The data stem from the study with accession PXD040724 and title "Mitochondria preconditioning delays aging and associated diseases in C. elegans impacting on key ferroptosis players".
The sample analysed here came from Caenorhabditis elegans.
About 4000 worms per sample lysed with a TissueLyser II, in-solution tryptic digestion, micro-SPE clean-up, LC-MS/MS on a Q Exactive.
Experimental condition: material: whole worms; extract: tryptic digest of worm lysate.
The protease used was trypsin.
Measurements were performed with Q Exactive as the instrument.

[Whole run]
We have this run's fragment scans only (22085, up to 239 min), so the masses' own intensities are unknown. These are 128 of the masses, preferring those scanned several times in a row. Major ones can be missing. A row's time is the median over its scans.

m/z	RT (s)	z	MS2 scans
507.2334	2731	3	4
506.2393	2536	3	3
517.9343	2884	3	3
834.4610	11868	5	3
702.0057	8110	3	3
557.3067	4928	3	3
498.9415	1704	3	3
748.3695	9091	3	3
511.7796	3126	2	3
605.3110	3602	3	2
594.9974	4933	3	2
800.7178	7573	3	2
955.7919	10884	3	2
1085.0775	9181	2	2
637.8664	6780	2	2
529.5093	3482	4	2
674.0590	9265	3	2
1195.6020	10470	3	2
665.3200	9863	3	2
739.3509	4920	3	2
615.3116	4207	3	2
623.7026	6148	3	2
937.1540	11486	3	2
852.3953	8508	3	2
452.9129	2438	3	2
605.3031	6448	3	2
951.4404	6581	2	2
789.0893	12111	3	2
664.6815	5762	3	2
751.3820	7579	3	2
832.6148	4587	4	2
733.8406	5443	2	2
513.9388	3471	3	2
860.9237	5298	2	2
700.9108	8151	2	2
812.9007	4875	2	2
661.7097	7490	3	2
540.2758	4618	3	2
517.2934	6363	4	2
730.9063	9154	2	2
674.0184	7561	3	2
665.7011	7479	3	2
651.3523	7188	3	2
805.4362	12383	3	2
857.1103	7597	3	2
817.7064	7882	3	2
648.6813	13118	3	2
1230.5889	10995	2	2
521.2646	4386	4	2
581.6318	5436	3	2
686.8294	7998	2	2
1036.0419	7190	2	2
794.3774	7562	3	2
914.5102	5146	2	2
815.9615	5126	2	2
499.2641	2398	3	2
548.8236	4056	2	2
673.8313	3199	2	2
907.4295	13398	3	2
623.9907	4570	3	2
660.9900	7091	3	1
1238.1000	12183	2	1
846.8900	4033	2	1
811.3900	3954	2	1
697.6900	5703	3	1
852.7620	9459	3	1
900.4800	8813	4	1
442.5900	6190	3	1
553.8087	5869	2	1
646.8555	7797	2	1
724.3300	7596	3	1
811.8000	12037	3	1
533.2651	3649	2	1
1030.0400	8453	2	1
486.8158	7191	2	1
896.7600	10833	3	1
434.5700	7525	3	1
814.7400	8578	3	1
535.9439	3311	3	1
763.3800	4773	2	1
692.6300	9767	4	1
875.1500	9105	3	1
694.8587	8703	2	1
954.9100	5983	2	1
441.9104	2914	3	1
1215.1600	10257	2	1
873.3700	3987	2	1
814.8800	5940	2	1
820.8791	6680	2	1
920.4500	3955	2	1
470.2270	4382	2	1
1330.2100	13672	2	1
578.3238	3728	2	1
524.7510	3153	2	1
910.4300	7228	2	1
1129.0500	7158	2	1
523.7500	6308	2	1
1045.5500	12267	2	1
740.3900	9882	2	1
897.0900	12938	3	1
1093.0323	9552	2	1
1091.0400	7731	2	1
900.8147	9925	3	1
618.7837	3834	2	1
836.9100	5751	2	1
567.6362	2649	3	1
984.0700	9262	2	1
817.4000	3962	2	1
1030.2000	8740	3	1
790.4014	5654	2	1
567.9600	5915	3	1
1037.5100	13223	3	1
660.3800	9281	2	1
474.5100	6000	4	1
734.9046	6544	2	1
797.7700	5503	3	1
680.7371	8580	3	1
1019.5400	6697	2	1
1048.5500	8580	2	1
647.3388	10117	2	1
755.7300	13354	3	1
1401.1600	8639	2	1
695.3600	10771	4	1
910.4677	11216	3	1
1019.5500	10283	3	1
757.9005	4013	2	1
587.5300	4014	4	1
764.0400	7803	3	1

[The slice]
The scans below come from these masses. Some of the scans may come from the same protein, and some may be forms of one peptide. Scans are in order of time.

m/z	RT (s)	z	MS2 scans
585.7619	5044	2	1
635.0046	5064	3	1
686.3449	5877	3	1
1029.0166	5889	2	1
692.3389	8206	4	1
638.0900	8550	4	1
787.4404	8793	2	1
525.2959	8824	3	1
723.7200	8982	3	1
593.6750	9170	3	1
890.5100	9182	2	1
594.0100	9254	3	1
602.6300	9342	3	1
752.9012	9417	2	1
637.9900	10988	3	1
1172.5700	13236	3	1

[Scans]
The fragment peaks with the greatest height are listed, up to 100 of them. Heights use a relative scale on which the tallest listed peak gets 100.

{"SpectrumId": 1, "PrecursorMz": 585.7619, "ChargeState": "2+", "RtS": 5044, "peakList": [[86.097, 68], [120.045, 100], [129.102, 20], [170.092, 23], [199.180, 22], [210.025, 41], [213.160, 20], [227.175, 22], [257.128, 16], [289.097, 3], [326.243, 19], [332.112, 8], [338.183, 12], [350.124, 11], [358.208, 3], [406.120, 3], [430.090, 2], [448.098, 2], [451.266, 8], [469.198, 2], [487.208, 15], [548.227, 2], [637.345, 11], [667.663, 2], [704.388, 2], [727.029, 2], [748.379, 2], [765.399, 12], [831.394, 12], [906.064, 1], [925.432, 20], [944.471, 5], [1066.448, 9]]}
Proposed peptide: NMC[Carbamidomethyl]QWIYR (prob. 0.99)
From: Protein pid-3 (pid-3, O76616)
Assignments: 86.10 L/I immonium | 338.18 y2 | 406.12 b3 | 451.27 y3 | 637.35 y4 | 748.38 y5-NH3 | 765.40 y5 | 925.43 y6

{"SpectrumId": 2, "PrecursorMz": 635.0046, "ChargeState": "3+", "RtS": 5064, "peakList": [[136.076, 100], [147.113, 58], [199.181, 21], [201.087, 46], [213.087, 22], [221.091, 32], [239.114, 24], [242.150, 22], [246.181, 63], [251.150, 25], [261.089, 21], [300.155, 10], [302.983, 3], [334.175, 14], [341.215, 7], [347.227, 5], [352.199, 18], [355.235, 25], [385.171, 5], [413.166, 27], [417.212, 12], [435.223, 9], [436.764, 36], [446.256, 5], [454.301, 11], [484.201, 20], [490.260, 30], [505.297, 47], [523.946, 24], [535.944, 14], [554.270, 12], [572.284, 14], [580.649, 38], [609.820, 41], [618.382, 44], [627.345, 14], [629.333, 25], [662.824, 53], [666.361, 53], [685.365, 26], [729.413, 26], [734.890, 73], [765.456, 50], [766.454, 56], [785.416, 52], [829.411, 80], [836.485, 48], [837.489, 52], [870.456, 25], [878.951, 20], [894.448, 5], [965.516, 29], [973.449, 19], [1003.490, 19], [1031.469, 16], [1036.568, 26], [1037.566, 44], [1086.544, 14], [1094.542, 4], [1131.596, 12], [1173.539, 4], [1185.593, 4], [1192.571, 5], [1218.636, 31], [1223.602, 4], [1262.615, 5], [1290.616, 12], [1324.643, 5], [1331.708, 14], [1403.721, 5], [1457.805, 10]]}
Proposed peptide: YGLTHLSSGDLLRDEVK (prob. 0.99)
From: Adenylate kinase isoenzyme 1 (F38B2.4, Q20140)
Assignments: 136.08 Y immonium | 147.11 y1 | 221.09 b2 | 239.11 internal TH | 246.18 y2 | 251.15 internal HL | 334.18 b3 | 352.20 internal LTH | 417.21 b4-H2O | 435.22 b4 | 436.76 y7++ | 523.95 y14+++ | 554.27 b5-H2O | 572.28 b5 | 580.65 y16+++ | 609.82 y11++ | 629.33 b12++ | 666.36 y12++ | 685.37 b6 | 734.89 y13++ | 785.42 y14++ | 829.41 b15++ | 878.95 b16++ | 1003.49 a10 | 1031.47 b10 | 1131.60 y10 | 1218.64 y11 | 1331.71 y12

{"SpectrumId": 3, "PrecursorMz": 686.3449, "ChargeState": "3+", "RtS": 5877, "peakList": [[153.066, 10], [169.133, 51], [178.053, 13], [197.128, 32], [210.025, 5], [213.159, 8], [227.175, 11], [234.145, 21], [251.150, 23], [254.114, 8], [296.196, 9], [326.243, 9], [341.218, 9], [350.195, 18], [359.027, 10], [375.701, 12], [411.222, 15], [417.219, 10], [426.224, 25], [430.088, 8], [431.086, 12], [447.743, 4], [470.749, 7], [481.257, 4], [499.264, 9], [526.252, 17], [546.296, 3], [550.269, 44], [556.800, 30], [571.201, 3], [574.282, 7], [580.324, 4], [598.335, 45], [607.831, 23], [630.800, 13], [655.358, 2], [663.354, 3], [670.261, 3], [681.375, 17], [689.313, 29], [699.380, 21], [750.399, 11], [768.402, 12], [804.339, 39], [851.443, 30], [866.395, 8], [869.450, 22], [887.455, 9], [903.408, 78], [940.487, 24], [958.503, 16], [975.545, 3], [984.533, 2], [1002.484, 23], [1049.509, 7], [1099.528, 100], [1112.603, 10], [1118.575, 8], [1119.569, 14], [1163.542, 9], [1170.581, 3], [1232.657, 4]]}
Proposed peptide: LHTFVTSTAPVVDYYESK (prob. 0.99)
From: Adenylate kinase isoenzyme 1 (F38B2.4, Q20140)
Assignments: 169.13 internal PV-CO | 197.13 internal PV | 234.15 y2 | 251.15 b2 | 296.20 internal PVV | 350.20 b6++ | 411.22 internal PVVD | 470.75 b9-H2O++ | 481.26 b4-H2O | 499.26 b4 | 526.25 y4 | 550.27 y9++ | 571.20 internal DYYE | 580.32 b5-H2O | 598.34 b5 | 681.38 b6-H2O | 689.31 y5 | 699.38 b6 | 768.40 b7-H2O | 804.34 y6 | 869.45 b8-H2O | 887.46 b8 | 903.41 y7 | 940.49 b9-H2O | 958.50 b9 | 1002.48 y8 | 1099.53 y9

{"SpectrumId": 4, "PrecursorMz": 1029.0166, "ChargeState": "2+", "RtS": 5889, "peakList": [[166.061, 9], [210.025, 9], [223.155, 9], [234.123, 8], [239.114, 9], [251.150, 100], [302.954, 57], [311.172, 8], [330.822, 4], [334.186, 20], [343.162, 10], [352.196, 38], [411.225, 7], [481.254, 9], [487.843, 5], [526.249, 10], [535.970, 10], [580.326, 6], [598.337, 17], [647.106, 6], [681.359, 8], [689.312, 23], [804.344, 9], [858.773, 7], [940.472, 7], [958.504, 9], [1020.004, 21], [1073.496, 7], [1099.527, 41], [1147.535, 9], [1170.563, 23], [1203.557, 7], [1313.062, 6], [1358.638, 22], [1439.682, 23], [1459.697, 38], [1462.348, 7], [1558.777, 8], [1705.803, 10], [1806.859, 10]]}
Same neutral mass as scan 3, in a different charge state and at about the same time. Shared peaks include scan 3's b2, b5, b9, y4, y5, y6 and y9.
Proposed peptide: LHTFVTSTAPVVDYYESK (prob. 0.99)
From: Adenylate kinase isoenzyme 1 (F38B2.4, Q20140)
Assignments: 223.16 a2 | 239.11 internal HT | 251.15 b2 | 334.19 b3-H2O | 352.20 b3 | 411.23 internal PVVD | 481.25 b4-H2O | 526.25 y4 | 580.33 b5-H2O | 598.34 b5 | 681.36 b6-H2O | 689.31 y5 | 804.34 y6 | 940.47 b9-H2O | 958.50 b9 | 1020.00 parent-H2O++ | 1099.53 y9 | 1170.56 y10 | 1358.64 y12 | 1459.70 y13 | 1558.78 y14 | 1705.80 y15 | 1806.86 y16

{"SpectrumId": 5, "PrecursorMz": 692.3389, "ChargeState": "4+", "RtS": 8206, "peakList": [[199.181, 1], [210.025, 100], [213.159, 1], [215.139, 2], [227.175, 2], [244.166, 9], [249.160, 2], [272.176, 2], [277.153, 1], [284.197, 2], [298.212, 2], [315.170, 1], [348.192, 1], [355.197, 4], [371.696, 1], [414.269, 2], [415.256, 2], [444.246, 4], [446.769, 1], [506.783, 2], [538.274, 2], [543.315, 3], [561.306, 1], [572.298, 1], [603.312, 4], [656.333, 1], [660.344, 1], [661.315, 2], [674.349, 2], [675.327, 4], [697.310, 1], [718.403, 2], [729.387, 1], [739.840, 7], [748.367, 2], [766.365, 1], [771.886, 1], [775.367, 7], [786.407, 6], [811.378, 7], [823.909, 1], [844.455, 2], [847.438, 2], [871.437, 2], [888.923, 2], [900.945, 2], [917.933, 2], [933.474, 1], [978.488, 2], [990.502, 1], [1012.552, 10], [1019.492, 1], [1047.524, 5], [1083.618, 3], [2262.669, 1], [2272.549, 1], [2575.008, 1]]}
Proposed peptide: KSEFYNHIC[Carbamidomethyl]GLEAAVGGFGWVAEPK (prob. 0.99)
From: C-CAP/cofactor C-like domain-containing protein (cas-2, O02096)
Assignments: 244.17 y2 | 355.20 y3-H2O | 444.25 y4 | 543.32 y5 | 675.33 b11++ | 729.39 y6 | 739.84 b12++ | 766.37 b13-H2O++ | 775.37 b13++ | 786.41 y7 | 888.92 b16++ | 933.47 y8 | 990.50 y9 | 1019.49 b8 | 1047.52 y10

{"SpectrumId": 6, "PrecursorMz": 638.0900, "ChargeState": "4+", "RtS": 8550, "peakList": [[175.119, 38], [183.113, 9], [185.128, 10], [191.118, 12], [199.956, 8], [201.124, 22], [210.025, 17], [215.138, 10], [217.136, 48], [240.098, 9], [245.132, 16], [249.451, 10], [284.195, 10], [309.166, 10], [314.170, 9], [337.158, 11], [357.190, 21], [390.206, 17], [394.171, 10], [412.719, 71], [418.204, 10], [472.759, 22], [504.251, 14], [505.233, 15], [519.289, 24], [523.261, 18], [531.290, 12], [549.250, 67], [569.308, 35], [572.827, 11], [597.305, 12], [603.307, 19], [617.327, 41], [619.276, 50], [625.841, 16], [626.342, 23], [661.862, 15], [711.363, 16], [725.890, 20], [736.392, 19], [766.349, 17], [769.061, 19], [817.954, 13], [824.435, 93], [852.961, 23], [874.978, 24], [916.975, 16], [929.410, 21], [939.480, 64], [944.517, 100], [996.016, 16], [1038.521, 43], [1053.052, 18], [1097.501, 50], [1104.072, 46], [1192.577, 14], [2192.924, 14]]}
Proposed peptide: IMVTNIEDVIHRGEALNILENR (prob. 0.90) or FAVVDAIEGPVEAIVVDPTGKEHR isolated at M+1 (prob. 0.05)
The fragments do not clearly separate these candidates.
From: Vesicle-trafficking protein SEC22b (sec-22, Q94241)
Assignments for the first candidate: 175.12 y1 | 217.14 a2 | 245.13 b2 | 418.20 y3 | 531.29 y4 | 874.98 y15++ | 939.48 y16++ | 1053.05 y18++

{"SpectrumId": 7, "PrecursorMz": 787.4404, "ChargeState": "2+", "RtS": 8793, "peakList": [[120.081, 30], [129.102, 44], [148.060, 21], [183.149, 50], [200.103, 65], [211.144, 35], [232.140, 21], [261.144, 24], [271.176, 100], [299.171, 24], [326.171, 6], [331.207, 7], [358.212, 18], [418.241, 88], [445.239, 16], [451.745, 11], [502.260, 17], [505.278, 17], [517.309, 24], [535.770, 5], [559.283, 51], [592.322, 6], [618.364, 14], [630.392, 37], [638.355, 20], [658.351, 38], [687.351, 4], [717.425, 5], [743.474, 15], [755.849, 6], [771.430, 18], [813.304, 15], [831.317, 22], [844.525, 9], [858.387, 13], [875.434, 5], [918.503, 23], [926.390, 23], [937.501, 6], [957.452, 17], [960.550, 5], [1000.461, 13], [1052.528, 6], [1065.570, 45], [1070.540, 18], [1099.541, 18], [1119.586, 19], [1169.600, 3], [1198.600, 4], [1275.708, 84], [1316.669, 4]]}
Proposed peptide: AAGVPIFFIVGGPGSGK (prob. 0.99)
From: Adenylate kinase isoenzyme 1 (F38B2.4, Q20140)
Assignments: 120.08 F immonium | 129.10 y1-H2O | 200.10 b3 | 271.18 a4 | 299.17 b4 | 358.21 internal PIF | 445.24 y5 | 502.26 y6 | 505.28 internal PIFF | 559.28 y7 | 618.36 internal PIFFI | 638.36 y13++ | 658.35 y8 | 771.43 y9 | 918.50 y10 | 1065.57 y11 | 1275.71 y13

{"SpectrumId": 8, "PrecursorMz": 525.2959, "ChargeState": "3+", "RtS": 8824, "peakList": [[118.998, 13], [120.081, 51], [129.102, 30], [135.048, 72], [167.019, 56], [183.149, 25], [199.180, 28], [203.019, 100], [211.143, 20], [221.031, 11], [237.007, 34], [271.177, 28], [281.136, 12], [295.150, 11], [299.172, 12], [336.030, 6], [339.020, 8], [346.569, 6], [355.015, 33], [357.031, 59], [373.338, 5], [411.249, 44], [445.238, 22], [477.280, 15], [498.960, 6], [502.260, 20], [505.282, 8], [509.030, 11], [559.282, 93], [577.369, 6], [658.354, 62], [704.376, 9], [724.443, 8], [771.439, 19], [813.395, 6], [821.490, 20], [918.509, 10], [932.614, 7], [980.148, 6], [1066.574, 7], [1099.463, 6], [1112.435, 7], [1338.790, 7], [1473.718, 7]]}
The same neutral mass as scan 7, at another charge. Recurring here: scan 7's b4, y5, y6, y7, y8, y9 and y10.
Proposed peptide: AAGVPIFFIVGGPGSGK (prob. 0.90)
From: Adenylate kinase isoenzyme 1 (F38B2.4, Q20140)
Assignments: 120.08 F immonium | 129.10 y1-H2O | 271.18 a4 | 299.17 b4 | 445.24 y5 | 502.26 y6 | 505.28 internal PIFF | 559.28 y7 | 658.35 y8 | 771.44 y9 | 918.51 y10

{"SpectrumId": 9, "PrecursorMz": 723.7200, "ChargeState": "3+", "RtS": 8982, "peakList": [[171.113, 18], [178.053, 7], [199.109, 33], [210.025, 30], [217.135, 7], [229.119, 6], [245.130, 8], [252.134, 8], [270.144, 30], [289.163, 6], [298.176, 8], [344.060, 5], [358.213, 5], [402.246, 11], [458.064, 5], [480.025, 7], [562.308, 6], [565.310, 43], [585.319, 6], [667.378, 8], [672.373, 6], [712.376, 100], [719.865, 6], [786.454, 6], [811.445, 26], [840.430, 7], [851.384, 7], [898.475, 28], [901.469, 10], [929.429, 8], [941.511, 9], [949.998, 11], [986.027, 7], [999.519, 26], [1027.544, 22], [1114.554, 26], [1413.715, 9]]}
Proposed peptide: TPAPFIKDAIDTSVFYLNR isolated at M+1 (prob. 0.99)
From: C-CAP/cofactor C-like domain-containing protein (cas-2, O02096)
Assignments: 171.11 a2 | 199.11 b2 | 217.14 internal PF-CO | 229.12 internal ID | 245.13 internal PF | 252.13 b3-H2O | 270.14 b3 | 289.16 y2 | 358.21 internal PFI | 402.25 y3 | 565.31 y4 | 585.32 b11++ | 672.37 internal PFIKDA | 712.38 y5 | 811.45 y6 | 898.48 y7 | 901.47 y15++ | 941.51 b9 | 950.00 y16++ | 999.52 y8 | 1114.55 y9 | 1413.72 y12

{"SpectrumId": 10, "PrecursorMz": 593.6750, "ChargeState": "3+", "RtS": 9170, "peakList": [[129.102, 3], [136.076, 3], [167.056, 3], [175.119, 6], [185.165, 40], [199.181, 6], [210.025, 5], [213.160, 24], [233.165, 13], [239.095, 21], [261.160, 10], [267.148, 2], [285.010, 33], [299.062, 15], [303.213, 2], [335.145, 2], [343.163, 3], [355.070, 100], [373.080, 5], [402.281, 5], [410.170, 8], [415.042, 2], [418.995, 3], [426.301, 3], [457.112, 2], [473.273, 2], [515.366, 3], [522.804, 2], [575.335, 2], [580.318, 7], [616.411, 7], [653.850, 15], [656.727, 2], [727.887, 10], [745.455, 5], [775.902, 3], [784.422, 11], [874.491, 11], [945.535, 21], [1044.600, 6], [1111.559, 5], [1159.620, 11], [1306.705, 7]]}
Proposed peptide: LVLFFDVAEETLVKR (prob. 0.99)
From: Adenylate kinase isoenzyme 1 (F38B2.4, Q20140)
Assignments: 175.12 y1 | 185.17 a2 | 213.16 b2 | 303.21 y2 | 402.28 y3 | 410.17 internal FFD | 473.27 y8++ | 515.37 y4 | 522.80 y9++ | 580.32 y10++ | 616.41 y5 | 653.85 y11++ | 745.46 y6 | 874.49 y7 | 945.54 y8 | 1044.60 y9 | 1159.62 y10 | 1306.71 y11

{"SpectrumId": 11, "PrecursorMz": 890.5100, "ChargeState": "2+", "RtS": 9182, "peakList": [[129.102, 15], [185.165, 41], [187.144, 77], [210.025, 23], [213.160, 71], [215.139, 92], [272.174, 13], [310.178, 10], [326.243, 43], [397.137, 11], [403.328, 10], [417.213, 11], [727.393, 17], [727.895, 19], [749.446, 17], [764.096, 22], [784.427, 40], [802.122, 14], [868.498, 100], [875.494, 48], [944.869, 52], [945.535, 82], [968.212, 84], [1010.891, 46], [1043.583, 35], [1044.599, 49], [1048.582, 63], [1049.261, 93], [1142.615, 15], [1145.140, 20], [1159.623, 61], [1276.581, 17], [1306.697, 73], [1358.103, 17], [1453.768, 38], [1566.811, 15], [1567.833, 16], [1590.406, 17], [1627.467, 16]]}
Proposed peptide: LVLFFDVAEETLVKR isolated at M+1 (prob. 0.90)
From: Adenylate kinase isoenzyme 1 (F38B2.4, Q20140)
Assignments: 185.17 a2 | 213.16 b2 | 326.24 b3 | 727.39 y12++ | 727.90 y12++ 13C | 945.54 y8 | 1044.60 y9 | 1142.62 y10-NH3 | 1159.62 y10 | 1306.70 y11 | 1453.77 y12

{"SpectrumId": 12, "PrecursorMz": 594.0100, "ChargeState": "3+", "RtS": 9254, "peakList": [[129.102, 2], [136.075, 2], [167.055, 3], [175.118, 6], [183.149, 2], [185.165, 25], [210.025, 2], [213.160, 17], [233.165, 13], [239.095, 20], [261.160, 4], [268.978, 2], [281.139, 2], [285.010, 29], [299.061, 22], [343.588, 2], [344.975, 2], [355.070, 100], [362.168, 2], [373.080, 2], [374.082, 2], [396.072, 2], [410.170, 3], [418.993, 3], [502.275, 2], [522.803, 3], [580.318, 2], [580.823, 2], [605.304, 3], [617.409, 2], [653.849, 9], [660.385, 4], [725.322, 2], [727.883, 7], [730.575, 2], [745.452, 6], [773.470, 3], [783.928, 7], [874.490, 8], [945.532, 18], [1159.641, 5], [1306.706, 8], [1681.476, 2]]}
Proposed peptide: LVLFFDVAEETLVKR isolated at M+1 (prob. 0.99)
From: Adenylate kinase isoenzyme 1 (F38B2.4, Q20140)
Assignments: 175.12 y1 | 185.17 a2 | 213.16 b2 | 362.17 internal FDV | 410.17 internal FFD | 522.80 y9++ | 580.32 y10++ | 580.82 y10++ 13C | 653.85 y11++ | 745.45 y6 | 783.93 y13++ | 874.49 y7 | 945.53 y8 | 1159.64 y10 | 1306.71 y11

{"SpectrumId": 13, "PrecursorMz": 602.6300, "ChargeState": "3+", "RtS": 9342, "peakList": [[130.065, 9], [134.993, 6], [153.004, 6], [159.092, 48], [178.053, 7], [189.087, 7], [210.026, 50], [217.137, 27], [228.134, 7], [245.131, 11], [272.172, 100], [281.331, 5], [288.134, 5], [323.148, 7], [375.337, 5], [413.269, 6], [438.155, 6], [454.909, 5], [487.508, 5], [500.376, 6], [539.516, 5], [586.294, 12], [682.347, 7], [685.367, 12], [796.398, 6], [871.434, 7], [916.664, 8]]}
Proposed peptide: not identified

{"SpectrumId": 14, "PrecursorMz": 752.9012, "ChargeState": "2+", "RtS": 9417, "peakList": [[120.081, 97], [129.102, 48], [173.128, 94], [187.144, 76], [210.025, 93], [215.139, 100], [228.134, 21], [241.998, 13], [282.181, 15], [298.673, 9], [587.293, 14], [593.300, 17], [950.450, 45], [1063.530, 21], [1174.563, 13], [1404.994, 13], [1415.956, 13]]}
Proposed peptide: TLVQLDEILSDMK (prob. 0.90)
From: Protein let-418 (let-418, G5EBZ4)
Assignments: 129.10 y1-H2O | 187.14 a2 | 215.14 b2 | 228.13 internal VQ | 587.29 y10-H2O++ | 593.30 y5 | 950.45 y8 | 1063.53 y9 | 1174.56 y10-NH3

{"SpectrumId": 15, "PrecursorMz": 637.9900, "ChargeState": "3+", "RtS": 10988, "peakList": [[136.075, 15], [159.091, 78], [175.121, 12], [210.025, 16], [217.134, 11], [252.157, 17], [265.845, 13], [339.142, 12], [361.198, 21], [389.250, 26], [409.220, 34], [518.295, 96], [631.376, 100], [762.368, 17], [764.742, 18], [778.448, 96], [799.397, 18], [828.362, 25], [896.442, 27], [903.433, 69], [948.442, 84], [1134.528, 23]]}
Proposed peptide: ADLREFSEWFIETLR (prob. 0.90)
From: Protein pid-3 (pid-3, O76616)
Assignments: 159.09 W immonium | 175.12 y1 | 389.25 y3 | 518.30 y4 | 631.38 y5 | 762.37 b12++ | 778.45 y6 | 948.44 b8 | 1134.53 b9

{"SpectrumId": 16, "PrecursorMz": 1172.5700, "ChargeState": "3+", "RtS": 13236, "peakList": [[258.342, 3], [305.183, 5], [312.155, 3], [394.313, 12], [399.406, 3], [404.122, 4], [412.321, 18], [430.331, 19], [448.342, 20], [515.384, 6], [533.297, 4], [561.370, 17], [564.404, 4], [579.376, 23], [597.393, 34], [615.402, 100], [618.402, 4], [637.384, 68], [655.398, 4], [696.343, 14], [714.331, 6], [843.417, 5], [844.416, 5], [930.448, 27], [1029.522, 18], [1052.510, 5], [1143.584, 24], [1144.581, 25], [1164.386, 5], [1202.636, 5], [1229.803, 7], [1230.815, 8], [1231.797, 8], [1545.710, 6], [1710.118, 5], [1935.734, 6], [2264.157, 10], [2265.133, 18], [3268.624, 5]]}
Proposed peptide: ETPVDATPQIINLYDDAIC[Carbamidomethyl]ENLVSFYDLSAK isolated at M+1 (prob. 0.75) or ETPVDATPQIIN[Deamidated]LYDDAIC[Carbamidomethyl]ENLVSFYDLSAK (prob. 0.15)
A deamidated peptide is hard to tell from a heavier isotope of the unmodified one.
From: C-CAP/cofactor C-like domain-containing protein (cas-2, O02096)
Assignments for the first candidate: 305.18 y3 | 533.30 y5 | 696.34 y6 | 714.33 b7 | 843.42 y7 | 844.42 y7 13C | 930.45 y8 | 1029.52 y9 | 1052.51 b10 | 1545.71 y13

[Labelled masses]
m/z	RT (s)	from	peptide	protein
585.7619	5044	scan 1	NMC[Carbamidomethyl]QWIYR	pid-3
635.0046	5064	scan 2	YGLTHLSSGDLLRDEVK	F38B2.4
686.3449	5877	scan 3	LHTFVTSTAPVVDYYESK	F38B2.4
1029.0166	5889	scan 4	LHTFVTSTAPVVDYYESK	F38B2.4
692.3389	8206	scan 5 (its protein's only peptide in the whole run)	KSEFYNHIC[Carbamidomethyl]GLEAAVGGFGWVAEPK	cas-2 (rests on one peptide)
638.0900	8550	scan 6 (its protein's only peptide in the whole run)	IMVTNIEDVIHRGEALNILENR	sec-22 (rests on one peptide)
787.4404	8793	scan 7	AAGVPIFFIVGGPGSGK	F38B2.4
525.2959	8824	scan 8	AAGVPIFFIVGGPGSGK	F38B2.4
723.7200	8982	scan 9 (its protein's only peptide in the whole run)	TPAPFIKDAIDTSVFYLNR isolated at M+1	cas-2 (rests on one peptide)
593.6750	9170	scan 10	LVLFFDVAEETLVKR	F38B2.4
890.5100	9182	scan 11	LVLFFDVAEETLVKR isolated at M+1	F38B2.4
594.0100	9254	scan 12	LVLFFDVAEETLVKR isolated at M+1	F38B2.4
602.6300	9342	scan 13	unknown	-
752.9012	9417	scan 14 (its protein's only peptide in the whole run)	TLVQLDEILSDMK	let-418 (rests on one peptide)
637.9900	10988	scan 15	ADLREFSEWFIETLR	pid-3
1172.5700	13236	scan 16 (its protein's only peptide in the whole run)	ETPVDATPQIINLYDDAIC[Carbamidomethyl]ENLVSFYDLSAK isolated at M+1 (uncertain)	cas-2 (rests on one peptide)

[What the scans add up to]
- Scans 1 and 15: 2 peptides of Protein pid-3 (pid-3, O76616). These scans cover residues 28-42 and 140-147 of its 307 residues.
- Scans 2, 3, 4, 7, 8, 10, 11 and 12: 4 peptides of Adenylate kinase isoenzyme 1 (F38B2.4, Q20140). These scans cover residues 17-33, 44-60, 127-141 and 163-180 of its 210 residues.
- Scans 5, 9 and 16: 3 peptides of C-CAP/cofactor C-like domain-containing protein (cas-2, O02096). These scans cover residues 29-59 and 119-162 of its 457 residues.